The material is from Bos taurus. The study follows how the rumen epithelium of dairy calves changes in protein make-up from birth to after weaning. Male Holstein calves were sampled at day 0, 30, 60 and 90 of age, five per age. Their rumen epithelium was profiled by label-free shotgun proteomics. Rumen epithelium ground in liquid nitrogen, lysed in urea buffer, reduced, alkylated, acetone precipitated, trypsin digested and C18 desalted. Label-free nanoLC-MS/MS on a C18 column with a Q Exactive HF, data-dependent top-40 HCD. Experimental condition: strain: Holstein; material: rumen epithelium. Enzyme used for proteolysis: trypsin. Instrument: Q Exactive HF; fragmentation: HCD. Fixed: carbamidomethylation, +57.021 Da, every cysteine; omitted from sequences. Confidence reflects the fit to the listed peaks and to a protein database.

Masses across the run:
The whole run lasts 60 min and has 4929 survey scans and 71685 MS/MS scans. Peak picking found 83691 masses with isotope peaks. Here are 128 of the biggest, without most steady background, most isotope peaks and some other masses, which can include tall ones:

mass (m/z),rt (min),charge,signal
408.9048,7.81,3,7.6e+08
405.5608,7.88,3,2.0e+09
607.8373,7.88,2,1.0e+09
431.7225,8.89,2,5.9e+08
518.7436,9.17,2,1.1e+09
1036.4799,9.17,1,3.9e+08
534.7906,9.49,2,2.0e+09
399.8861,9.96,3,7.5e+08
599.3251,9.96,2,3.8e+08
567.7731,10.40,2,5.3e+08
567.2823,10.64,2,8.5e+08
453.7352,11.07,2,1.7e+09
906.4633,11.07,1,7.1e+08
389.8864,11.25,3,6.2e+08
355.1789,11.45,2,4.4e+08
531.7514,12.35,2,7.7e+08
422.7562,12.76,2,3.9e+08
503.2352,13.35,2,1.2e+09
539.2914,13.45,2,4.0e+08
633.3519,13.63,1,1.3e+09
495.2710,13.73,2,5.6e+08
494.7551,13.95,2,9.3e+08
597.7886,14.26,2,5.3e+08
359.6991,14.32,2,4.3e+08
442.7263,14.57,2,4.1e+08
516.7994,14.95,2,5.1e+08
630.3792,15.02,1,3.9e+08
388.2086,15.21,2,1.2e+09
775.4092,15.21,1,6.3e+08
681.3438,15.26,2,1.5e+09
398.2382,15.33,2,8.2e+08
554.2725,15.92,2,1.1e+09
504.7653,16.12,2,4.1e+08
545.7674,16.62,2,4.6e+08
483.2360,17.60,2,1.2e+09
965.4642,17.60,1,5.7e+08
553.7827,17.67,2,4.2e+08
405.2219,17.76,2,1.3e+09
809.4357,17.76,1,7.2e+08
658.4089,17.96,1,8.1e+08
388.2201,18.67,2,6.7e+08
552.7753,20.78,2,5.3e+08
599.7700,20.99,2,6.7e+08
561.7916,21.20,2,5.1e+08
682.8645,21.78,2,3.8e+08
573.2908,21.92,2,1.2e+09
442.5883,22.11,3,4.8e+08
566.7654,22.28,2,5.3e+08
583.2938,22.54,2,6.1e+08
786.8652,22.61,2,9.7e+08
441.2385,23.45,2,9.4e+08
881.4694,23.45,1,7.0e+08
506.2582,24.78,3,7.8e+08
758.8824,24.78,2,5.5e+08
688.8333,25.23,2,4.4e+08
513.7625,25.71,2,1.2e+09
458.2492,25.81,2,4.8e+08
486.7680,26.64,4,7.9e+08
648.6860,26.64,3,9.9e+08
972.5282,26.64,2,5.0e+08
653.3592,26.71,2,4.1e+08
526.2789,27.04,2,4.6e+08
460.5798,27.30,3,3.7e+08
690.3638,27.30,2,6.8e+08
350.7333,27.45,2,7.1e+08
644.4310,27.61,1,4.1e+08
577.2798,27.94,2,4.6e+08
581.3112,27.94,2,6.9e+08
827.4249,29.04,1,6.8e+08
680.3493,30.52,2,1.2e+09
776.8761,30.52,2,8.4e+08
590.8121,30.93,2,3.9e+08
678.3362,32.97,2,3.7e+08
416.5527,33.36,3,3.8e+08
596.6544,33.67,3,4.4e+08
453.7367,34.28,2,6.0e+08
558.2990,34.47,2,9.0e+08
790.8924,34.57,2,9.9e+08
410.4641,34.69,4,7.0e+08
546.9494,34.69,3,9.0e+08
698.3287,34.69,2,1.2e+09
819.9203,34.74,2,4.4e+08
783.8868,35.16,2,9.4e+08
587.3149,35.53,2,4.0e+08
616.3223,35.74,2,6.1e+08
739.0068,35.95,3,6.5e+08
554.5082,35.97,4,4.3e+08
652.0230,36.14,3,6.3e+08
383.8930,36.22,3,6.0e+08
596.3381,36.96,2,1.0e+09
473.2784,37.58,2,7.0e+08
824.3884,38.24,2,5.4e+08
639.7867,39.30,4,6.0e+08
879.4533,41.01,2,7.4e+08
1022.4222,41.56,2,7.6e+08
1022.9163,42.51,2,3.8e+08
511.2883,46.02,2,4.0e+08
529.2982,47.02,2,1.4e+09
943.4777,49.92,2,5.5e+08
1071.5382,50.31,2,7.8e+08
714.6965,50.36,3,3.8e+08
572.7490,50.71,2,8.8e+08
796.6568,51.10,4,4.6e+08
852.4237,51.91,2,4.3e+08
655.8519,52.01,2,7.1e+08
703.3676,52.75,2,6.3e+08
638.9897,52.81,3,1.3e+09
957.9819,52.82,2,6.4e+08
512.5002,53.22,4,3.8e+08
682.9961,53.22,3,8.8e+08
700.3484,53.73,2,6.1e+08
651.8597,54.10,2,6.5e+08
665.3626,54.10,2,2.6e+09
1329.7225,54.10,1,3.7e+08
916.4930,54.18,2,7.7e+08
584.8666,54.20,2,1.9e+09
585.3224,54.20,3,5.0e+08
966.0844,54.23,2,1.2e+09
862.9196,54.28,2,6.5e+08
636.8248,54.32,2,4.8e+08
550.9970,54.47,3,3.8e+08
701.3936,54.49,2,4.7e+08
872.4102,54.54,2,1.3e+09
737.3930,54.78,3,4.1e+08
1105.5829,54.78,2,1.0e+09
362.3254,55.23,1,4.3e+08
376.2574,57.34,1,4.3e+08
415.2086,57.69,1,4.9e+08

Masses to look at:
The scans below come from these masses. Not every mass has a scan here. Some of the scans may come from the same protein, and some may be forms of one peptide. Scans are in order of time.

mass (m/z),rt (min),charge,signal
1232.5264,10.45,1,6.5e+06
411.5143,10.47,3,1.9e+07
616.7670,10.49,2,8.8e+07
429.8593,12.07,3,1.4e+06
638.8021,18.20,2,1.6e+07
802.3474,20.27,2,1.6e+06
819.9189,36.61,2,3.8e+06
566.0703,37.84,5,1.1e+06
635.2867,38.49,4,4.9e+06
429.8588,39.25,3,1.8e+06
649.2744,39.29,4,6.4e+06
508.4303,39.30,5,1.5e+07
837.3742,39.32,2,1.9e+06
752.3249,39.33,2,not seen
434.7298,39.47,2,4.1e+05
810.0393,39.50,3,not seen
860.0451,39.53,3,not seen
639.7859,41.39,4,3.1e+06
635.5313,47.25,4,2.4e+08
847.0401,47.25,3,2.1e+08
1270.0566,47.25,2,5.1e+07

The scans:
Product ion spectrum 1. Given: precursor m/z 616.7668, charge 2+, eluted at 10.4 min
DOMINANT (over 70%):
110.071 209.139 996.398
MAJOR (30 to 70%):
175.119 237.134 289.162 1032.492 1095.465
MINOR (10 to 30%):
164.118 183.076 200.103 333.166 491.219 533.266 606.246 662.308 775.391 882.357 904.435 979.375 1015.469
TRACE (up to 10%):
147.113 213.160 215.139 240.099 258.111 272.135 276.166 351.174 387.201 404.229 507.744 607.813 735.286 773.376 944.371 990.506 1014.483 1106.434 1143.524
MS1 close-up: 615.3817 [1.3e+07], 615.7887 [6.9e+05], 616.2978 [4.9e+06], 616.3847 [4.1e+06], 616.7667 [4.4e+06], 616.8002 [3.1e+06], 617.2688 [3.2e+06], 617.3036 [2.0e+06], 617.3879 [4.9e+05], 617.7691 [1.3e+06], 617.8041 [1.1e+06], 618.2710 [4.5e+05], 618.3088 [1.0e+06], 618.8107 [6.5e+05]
Labelled peaks:
y(1) +R: 175.12
y(2) +N: 289.16
y(4) +SD: 491.22
y(5) +D: 606.25
y(6) +E: 735.29
y(7) +F: 882.36
y(8) +N: 996.40
y(9) +V: 1095.47
b(2) +HV: 237.13
b(3) +N: 351.17
b(8): 944.37
y(2)-NH3: 272.14
y(8)-NH3: 979.38
b(3)-H2O: 333.17
a(2): 209.14
immonium H: 110.07
Peptide: HVNFEDSDNR
Chance of being right: 99%
Protein: Carbonic anhydrase 1 (CA1, Q1LZA1)

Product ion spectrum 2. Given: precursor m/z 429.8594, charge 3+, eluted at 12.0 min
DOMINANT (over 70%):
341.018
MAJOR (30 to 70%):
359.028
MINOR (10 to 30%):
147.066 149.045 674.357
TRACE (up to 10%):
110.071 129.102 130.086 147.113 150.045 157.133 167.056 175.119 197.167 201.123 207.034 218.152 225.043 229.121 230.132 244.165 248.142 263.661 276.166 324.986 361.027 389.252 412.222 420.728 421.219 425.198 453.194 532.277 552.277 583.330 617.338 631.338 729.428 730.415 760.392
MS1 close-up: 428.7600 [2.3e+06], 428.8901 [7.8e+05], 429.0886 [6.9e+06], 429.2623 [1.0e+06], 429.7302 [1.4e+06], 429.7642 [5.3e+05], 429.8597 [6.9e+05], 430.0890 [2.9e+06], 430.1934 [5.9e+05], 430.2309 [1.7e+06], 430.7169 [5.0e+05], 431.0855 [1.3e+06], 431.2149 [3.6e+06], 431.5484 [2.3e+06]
Labelled peaks:
y(1) +K: 147.11
y(2) +A: 218.15
y(1)-H2O: 129.10
y(1)-NH3: 130.09
y(2)-NH3: 201.12
immonium H: 110.07
Peptide: DCGSEHLVDGAK
Chance of being right: 40%
Protein: Carbonic anhydrase 1 (CA1, Q1LZA1), if the peptide is right

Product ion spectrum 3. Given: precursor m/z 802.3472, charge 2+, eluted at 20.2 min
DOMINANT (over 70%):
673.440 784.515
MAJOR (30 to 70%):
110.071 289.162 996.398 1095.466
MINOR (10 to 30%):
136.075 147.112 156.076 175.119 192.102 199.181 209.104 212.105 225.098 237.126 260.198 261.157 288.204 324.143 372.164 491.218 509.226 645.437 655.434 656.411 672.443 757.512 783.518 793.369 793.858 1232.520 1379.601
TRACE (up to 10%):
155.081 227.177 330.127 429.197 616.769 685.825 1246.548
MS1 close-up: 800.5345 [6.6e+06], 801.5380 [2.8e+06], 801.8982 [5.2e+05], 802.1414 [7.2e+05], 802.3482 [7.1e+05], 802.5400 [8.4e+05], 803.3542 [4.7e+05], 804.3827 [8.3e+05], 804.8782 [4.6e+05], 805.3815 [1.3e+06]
Compared with scan 1, the neutral mass is about 371.16 Da heavier. Shared peaks include that scan's y(1), y(2), y(4), y(8) and y(9).
Labelled peaks:
y(1) +R: 175.12
y(2) +N: 289.16
y(4) +SD: 491.22
y(8): 996.40
y(9) +V: 1095.47
y(10) +H: 1232.52
y(10)^2: 616.77
y(11) +F: 1379.60
b(2) +HS: 225.10
b(3) +F: 372.16
b(4) +H: 509.23
immonium H: 110.07
Peptide: HSFHVNFEDSDNR
Chance of being right: 99%
Protein: Carbonic anhydrase 1 (CA1, Q1LZA1)

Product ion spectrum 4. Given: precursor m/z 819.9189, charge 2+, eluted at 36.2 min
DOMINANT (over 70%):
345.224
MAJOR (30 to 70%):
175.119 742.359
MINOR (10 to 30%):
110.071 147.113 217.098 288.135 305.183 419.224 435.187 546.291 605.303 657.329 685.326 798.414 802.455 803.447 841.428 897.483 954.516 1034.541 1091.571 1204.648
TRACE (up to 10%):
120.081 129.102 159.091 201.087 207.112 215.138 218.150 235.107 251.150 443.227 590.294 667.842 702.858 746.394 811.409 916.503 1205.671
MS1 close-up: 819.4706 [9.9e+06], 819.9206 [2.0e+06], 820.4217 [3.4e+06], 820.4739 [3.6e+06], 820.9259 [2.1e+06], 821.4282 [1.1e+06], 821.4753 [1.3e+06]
Labelled peaks:
y(1) +K: 147.11
y(2) +A: 218.15
y(3) +S: 305.18
y(4) +N: 419.22
y(5) +W: 605.30
y(6) +H: 742.36
y(7) +V: 841.43
y(8) +L: 954.52
y(9) +H: 1091.57
y(9)^2: 546.29
y(10) +L: 1204.65
y(13)^2 +SAE: 746.39
b(2) +FS: 235.11
b(4) +AE: 435.19
b(6) +LH: 685.33
b(7) +L: 798.41
b(8) +V: 897.48
b(9) +H: 1034.54
b(11)^2 +WN: 667.84
y(1)-H2O: 129.10
b(2)-H2O: 217.10
b(3)-H2O: 288.14
a(2): 207.11
precursor-NH3^2: 811.41
int. AE: 201.09
int. LH: 251.15
immonium H: 110.07
immonium F: 120.08
immonium W: 159.09
Peptide: FSAELHLVHWNSAK
Chance of being right: 99%
Protein: Carbonic anhydrase 1 (CA1, Q1LZA1)

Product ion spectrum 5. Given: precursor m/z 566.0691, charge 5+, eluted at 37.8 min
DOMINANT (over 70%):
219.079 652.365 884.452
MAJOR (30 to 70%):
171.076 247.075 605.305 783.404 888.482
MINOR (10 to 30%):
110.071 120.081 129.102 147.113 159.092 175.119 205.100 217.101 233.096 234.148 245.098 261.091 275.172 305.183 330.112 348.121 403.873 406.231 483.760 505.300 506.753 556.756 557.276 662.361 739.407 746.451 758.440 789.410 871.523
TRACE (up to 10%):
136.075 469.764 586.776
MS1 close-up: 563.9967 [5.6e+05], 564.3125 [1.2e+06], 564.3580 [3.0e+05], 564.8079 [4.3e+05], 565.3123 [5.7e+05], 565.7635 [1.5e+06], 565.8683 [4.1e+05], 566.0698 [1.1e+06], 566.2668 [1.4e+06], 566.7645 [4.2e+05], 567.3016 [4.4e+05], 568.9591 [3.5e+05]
Labelled peaks:
y(1) +K: 147.11
y(3) +GA: 275.17
y(7): 739.41
y(10)^2 +GSE: 506.75
y(11)^2 +C: 586.78
b(7)^2: 483.76
b(9)^2 +WG: 605.31
b(9)^3: 403.87
y(1)-H2O: 129.10
immonium H: 110.07
immonium F: 120.08
immonium W: 159.09
Peptide: LRQFHFHWGITDDCGSEHLVDGAK isolated at M+1
Chance of being right: 90%
Protein: Carbonic anhydrase 1 (CA1, Q1LZA1)

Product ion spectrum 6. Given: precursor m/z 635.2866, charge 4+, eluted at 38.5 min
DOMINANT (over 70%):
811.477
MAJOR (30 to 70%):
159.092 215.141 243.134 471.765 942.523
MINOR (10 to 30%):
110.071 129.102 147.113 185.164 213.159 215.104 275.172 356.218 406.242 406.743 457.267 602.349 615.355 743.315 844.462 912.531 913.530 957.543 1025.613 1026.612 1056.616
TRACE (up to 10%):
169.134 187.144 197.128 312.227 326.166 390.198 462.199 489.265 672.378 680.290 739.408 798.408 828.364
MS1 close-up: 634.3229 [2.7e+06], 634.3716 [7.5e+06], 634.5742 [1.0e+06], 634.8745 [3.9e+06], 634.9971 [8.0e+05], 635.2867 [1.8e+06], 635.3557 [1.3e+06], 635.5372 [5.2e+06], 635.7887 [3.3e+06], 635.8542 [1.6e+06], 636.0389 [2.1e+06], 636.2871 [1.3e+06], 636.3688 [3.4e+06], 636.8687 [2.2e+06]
Labelled peaks:
y(1) +K: 147.11
y(3) +GA: 275.17
y(4) +D: 390.20
y(5) +V: 489.27
y(6) +L: 602.35
y(7) +H: 739.41
y(14)^2: 743.32
y(16)^2 +GI: 828.36
y(1)-H2O: 129.10
b(5)-NH3: 680.29
b(7)-NH3^2: 462.20
immonium H: 110.07
immonium W: 159.09
Peptide: QFHFHWGIT[Dehydrated]DDCGSEHLVDGAK
Chance of being right: 10%
Next best: QFHFHWGITD[Dehydrated]DCGSEHLVDGAK - 5%; QFHFHWGITDD[Dehydrated]CGSEHLVDGAK - 5%; QFHFHWGITDDCGS[Dehydrated]EHLVDGAK - 5%
Protein: Carbonic anhydrase 1 (CA1, Q1LZA1), if the peptide is right

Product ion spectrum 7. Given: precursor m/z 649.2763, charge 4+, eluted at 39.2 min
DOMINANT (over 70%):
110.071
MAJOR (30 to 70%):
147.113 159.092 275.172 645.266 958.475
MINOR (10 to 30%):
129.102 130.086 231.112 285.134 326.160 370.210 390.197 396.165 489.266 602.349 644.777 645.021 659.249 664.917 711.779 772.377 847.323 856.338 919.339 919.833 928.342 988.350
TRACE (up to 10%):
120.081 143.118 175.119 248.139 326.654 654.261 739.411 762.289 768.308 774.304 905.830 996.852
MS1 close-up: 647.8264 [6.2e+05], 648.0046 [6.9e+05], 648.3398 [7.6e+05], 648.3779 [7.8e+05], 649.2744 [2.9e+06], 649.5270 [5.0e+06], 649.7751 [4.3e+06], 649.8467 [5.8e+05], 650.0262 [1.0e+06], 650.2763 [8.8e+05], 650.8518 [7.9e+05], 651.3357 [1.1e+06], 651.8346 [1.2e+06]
Labelled peaks:
y(1) +K: 147.11
y(3) +GA: 275.17
y(4) +D: 390.20
y(5) +V: 489.27
y(6) +L: 602.35
y(7) +H: 739.41
y(7)^2: 370.21
y(16)^2: 856.34
b(10)^2: 654.26
b(11)^2 +D: 711.78
b(15)^2: 928.34
b(16)^3 +H: 664.92
y(1)-H2O: 129.10
y(1)-NH3: 130.09
y(14)-H2O^2: 762.29
b(3)-NH3: 396.17
b(10)-H2O^2: 645.27
b(15)-H2O^2: 919.34
b(15)-NH3^2: 919.83
b(16)-NH3^2: 988.35
a(2): 248.14
precursor-H2O^4: 644.78
precursor-NH3^4: 645.02
int. FH: 285.13
immonium H: 110.07
immonium F: 120.08
immonium W: 159.09
Peptide: QFHFHWGITDDCGSEHLVDGAK with a calcium ion in place of two protons (+37.947 Da) (unlocalised)
Chance of being right: 40%
Protein: Carbonic anhydrase 1 (CA1, Q1LZA1), if the peptide is right

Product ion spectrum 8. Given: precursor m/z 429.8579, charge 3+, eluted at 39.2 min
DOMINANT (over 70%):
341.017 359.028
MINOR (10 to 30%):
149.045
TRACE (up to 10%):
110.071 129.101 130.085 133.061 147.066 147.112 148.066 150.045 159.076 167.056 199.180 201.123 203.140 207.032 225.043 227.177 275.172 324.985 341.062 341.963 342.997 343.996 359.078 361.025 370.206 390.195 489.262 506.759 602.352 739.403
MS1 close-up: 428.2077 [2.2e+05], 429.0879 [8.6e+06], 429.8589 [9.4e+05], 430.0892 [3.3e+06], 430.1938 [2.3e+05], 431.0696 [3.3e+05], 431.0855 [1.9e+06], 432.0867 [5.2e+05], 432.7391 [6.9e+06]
Labelled peaks:
y(1) +K: 147.11
y(3) +GA: 275.17
y(4) +D: 390.20
y(5) +V: 489.26
y(6) +L: 602.35
y(7) +H: 739.40
y(7)^2: 370.21
y(10)^2 +GSE: 506.76
y(1)-H2O: 129.10
y(1)-NH3: 130.09
y(2)-NH3: 201.12
immonium H: 110.07
Peptide: DCGSEHLVDGAK
Chance of being right: 90%
Protein: Carbonic anhydrase 1 (CA1, Q1LZA1)

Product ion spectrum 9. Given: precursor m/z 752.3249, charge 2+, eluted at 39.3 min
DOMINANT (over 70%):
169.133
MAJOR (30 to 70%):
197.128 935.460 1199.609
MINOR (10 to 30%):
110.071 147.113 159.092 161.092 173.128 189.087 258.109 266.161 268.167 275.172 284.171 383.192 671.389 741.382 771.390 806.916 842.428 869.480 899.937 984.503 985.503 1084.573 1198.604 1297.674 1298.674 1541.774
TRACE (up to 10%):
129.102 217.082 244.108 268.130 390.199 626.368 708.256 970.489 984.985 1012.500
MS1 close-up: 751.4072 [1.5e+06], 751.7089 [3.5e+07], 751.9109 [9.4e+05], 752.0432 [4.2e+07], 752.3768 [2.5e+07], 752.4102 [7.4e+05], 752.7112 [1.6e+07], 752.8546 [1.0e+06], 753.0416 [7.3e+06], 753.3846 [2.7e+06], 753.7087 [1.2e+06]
Against scan 8, the neutral mass is about 216.08 Da heavier. Recurring here: scan 8's y(1), y(3) and y(4).
Labelled peaks:
y(1) +K: 147.11
y(3) +GA: 275.17
y(4) +D: 390.20
y(10): 1012.50
b(2) +TD: 217.08
y(1)-H2O: 129.10
a(2): 189.09
immonium H: 110.07
Peptide: TDDCGSEHLVDGAK
Chance of being right: 85%
Protein: Carbonic anhydrase 1 (CA1, Q1LZA1)

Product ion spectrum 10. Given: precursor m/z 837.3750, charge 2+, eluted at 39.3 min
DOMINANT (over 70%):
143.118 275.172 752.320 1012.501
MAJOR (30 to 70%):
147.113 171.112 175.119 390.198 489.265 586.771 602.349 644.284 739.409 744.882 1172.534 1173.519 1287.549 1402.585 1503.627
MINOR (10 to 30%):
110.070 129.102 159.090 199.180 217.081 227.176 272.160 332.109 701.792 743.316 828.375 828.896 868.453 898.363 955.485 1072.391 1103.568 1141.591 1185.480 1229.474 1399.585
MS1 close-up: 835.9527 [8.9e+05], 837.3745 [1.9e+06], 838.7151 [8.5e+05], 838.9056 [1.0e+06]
Relative to scan 9, this peptide measures about 170.10 Da heavier. Recurring here: scan 9's y(1), y(3), y(4) and y(10).
Labelled peaks:
y(1) +K: 147.11
y(3) +GA: 275.17
y(4) +D: 390.20
y(5) +V: 489.27
y(6) +L: 602.35
y(7) +H: 739.41
y(8) +E: 868.45
y(9) +S: 955.49
y(10) +G: 1012.50
y(11) +C: 1172.53
y(11)^2: 586.77
y(12) +D: 1287.55
y(12)^2: 644.28
y(13) +D: 1402.59
y(13)^2: 701.79
y(14) +T: 1503.63
y(14)^2: 752.32
b(2) +GI: 171.11
b(3) +T: 272.16
b(10): 1072.39
b(11) +L: 1185.48
b(13) +VD: 1399.59
y(1)-H2O: 129.10
y(14)-H2O^2: 743.32
a(2): 143.12
precursor-H2O^2: 828.38
int. TD: 217.08
int. TDD: 332.11
immonium H: 110.07
Peptide: GITDDCGSEHLVDGAK
Chance of being right: 99%
Protein: Carbonic anhydrase 1 (CA1, Q1LZA1)

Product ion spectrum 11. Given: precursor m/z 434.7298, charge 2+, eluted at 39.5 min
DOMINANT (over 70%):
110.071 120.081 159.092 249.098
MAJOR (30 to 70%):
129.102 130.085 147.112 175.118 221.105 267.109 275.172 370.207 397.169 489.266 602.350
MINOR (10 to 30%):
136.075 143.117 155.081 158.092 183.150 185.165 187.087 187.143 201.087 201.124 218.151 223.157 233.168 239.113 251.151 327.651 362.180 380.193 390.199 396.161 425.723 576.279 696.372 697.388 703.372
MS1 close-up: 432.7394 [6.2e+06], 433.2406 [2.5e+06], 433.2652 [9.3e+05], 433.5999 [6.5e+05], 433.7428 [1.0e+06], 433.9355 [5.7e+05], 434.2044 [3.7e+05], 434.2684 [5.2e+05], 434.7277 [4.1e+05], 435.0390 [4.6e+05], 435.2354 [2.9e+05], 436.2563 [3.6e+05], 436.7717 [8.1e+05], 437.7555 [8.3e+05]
Compared with scan 8, this peptide measures about 419.11 Da lighter. Recurring here: that scan's y(1), y(3), y(4), y(5), y(6) and y(7)^2.
Labelled peaks:
y(1) +K: 147.11
y(2) +A: 218.15
y(3) +G: 275.17
y(4) +D: 390.20
y(5) +V: 489.27
y(6) +L: 602.35
y(7)^2 +H: 370.21
b(2) +EH: 267.11
b(3) +L: 380.19
y(1)-H2O: 129.10
y(1)-NH3: 130.09
y(2)-NH3: 201.12
y(4)-NH3^2: 187.09
b(2)-H2O: 249.10
b(3)-H2O: 362.18
b(5)-H2O: 576.28
a(2): 239.11
precursor-H2O^2: 425.72
int. HL-CO: 223.16
int. HL: 251.15
immonium H: 110.07
Peptide: EHLVDGAK
Chance of being right: 99%
Protein: Carbonic anhydrase 1 (CA1, Q1LZA1)

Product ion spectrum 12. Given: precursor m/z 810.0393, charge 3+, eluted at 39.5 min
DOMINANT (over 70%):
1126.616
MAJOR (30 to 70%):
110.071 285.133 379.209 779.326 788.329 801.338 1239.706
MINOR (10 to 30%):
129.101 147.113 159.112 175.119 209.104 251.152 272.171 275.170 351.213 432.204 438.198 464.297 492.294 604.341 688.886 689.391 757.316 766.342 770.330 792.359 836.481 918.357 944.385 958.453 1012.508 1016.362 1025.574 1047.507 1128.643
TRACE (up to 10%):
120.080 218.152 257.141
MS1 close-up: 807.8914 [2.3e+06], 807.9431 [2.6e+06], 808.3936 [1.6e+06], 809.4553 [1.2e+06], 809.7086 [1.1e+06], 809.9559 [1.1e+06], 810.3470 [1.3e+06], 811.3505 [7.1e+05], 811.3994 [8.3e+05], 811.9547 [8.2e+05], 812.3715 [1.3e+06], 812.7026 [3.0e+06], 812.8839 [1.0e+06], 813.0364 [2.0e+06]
Against scan 10, this peptide measures about 754.36 Da heavier. The peaks in common include scan 10's y(1), y(3) and y(10).
Labelled peaks:
y(1) +K: 147.11
y(2) +A: 218.15
y(3) +G: 275.17
y(10): 1012.51
b(2) +FH: 285.13
b(3) +F: 432.20
y(1)-H2O: 129.10
a(2): 257.14
immonium H: 110.07
immonium F: 120.08
Peptide: FHFHWGITDDCGSEHLVDGAK
Chance of being right: 80%
Protein: Carbonic anhydrase 1 (CA1, Q1LZA1), if the peptide is right

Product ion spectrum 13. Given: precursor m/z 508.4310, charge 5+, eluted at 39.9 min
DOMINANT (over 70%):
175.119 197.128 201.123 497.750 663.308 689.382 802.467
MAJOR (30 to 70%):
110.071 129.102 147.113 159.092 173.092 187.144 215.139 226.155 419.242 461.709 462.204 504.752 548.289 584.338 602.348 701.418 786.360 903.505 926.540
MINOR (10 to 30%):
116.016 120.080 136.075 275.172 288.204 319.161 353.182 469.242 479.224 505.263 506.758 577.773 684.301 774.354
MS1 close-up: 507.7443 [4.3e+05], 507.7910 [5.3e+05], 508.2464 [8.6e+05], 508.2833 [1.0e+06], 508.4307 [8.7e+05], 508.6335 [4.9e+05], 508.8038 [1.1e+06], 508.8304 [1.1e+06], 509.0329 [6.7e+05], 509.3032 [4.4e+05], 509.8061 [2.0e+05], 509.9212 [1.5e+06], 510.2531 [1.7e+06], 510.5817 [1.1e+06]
Labelled peaks: none
Peptide: no confident match

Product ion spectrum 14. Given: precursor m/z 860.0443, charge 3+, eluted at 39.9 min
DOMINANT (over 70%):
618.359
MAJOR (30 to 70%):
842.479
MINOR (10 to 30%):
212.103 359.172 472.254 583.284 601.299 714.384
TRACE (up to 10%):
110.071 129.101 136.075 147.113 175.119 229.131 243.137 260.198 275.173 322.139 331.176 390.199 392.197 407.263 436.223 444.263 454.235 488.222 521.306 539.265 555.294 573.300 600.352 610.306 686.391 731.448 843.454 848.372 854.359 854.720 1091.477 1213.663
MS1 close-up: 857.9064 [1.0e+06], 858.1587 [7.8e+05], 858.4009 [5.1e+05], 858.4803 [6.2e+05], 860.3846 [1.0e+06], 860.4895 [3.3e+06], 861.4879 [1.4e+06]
Labelled peaks:
y(1) +K: 147.11
y(3) +GA: 275.17
y(4) +D: 390.20
y(16)^2: 848.37
y(1)-H2O: 129.10
precursor-NH3^3: 854.36
immonium H: 110.07
Peptide: QFHFHWGITDDCGSEHLVDGAK, carrying a sodium ion in place of a proton (+21.982 Da) at an undetermined site
Chance of being right: 40%
Protein: Carbonic anhydrase 1 (CA1, Q1LZA1), if the peptide is right

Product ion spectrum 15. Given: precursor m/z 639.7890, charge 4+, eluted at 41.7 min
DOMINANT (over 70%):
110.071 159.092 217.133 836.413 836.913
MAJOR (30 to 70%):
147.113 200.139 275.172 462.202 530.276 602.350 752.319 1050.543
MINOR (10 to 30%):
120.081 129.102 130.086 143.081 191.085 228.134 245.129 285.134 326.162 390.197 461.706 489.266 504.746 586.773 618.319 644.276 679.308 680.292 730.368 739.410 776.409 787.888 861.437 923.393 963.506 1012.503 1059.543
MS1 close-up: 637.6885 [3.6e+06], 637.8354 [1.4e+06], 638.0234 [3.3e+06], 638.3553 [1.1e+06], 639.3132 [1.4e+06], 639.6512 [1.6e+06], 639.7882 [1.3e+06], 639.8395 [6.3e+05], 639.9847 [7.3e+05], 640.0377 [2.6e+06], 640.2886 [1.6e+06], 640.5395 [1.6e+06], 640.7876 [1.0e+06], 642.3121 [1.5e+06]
Compared with scan 10, this peptide measures about 882.39 Da heavier. Shared peaks include scan 10's y(4), y(5), y(6), y(7), y(10), y(11)^2, y(12)^2 and y(14)^2.
Labelled peaks:
y(1) +K: 147.11
y(3) +GA: 275.17
y(4) +D: 390.20
y(5) +V: 489.27
y(6) +L: 602.35
y(7) +H: 739.41
y(10) +GSE: 1012.50
y(11)^2 +C: 586.77
y(12)^2 +D: 644.28
y(14)^2 +TD: 752.32
b(11)^3: 462.20
y(1)-H2O: 129.10
y(1)-NH3: 130.09
y(2)-H2O: 200.14
b(5)-H2O: 679.31
b(5)-NH3: 680.29
b(7)-NH3: 923.39
b(7)-H2O^2: 461.71
int. FH: 285.13
immonium H: 110.07
immonium F: 120.08
immonium W: 159.09
Peptide: QFHFHWGITDDCGSEHLVDGAK
Chance of being right: 90%
Protein: Carbonic anhydrase 1 (CA1, Q1LZA1)

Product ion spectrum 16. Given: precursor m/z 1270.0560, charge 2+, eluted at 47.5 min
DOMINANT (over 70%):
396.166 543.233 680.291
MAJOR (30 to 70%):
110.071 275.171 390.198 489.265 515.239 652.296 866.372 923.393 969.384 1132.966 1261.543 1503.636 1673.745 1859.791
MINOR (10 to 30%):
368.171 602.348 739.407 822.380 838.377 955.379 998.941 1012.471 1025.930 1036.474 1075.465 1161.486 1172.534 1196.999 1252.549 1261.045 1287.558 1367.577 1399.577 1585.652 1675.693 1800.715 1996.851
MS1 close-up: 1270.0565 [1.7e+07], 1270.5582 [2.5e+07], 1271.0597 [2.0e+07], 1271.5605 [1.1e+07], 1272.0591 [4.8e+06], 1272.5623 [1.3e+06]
Compared with scan 15, the neutral mass is about 17.03 Da lighter. Shared peaks include scan 15's y(3), y(4), y(5), y(6) and y(7).
Labelled peaks:
y(3) +GAK: 275.17
y(4) +D: 390.20
y(5) +V: 489.27
y(6) +L: 602.35
y(7) +H: 739.41
y(11): 1172.53
y(12) +D: 1287.56
y(14) +TD: 1503.64
y(16) +GI: 1673.75
y(18)^2 +HW: 998.94
b(3) +[Gln->pyro-Glu]-QFH: 396.17
b(4) +F: 543.23
b(5) +H: 680.29
b(6) +W: 866.37
b(7) +G: 923.39
b(8) +I: 1036.47
b(10) +TD: 1252.55
b(11) +D: 1367.58
b(15): 1800.72
b(16)^2 +H: 969.38
b(17)^2 +L: 1025.93
b(18)^2 +V: 1075.47
b(19)^2 +D: 1132.97
b(20)^2 +G: 1161.49
b(21)^2 +A: 1197.00
a(3): 368.17
a(4): 515.24
a(5): 652.30
a(6): 838.38
precursor-H2O^2: 1261.05
precursor-NH3^2: 1261.54
immonium H: 110.07
Peptide: [Gln->pyro-Glu]-QFHFHWGITDDCGSEHLVDGAK
Chance of being right: 99%
Protein: Carbonic anhydrase 1 (CA1, Q1LZA1)

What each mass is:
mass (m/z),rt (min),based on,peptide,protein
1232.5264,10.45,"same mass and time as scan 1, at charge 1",HVNFEDSDNR,CA1
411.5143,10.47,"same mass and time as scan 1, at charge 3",HVNFEDSDNR,CA1
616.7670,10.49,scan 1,HVNFEDSDNR,CA1
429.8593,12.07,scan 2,DCGSEHLVDGAK (only a guess),"CA1, if the peptide is right"
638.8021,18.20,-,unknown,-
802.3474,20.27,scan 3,HSFHVNFEDSDNR,CA1
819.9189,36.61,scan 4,FSAELHLVHWNSAK,CA1
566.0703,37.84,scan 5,LRQFHFHWGITDDCGSEHLVDGAK isolated at M+1,CA1
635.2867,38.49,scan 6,QFHFHWGIT[Dehydrated]DDCGSEHLVDGAK (only a guess),"CA1, if the peptide is right"
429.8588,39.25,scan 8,DCGSEHLVDGAK,CA1
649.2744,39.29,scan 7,"QFHFHWGITDDCGSEHLVDGAK plus a calcium ion in place of two protons (+37.947 Da), site not determined (only a guess)","CA1, if the peptide is right"
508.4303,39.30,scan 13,unknown,-
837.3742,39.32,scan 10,GITDDCGSEHLVDGAK,CA1
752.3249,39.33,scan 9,TDDCGSEHLVDGAK,CA1
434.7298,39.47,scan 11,EHLVDGAK,CA1
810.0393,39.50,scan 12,FHFHWGITDDCGSEHLVDGAK (uncertain),"CA1, if the peptide is right"
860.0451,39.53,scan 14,"QFHFHWGITDDCGSEHLVDGAK plus a sodium ion in place of a proton (+21.982 Da), site not determined (only a guess)","CA1, if the peptide is right"
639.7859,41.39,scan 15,QFHFHWGITDDCGSEHLVDGAK,CA1
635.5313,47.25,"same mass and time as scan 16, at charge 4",[Gln->pyro-Glu]-QFHFHWGITDDCGSEHLVDGAK,CA1
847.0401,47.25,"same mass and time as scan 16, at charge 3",[Gln->pyro-Glu]-QFHFHWGITDDCGSEHLVDGAK,CA1
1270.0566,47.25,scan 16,[Gln->pyro-Glu]-QFHFHWGITDDCGSEHLVDGAK,CA1

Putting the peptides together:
- Scans 1, 3, 4, 5, 8, 9, 10, 11, 15 and 16: 9 peptides of Carbonic anhydrase 1 (CA1, Q1LZA1). These scans cover residues 65-77 and 91-128 of its 261 residues. Scans 2, 6, 7, 12 and 14 may belong here too.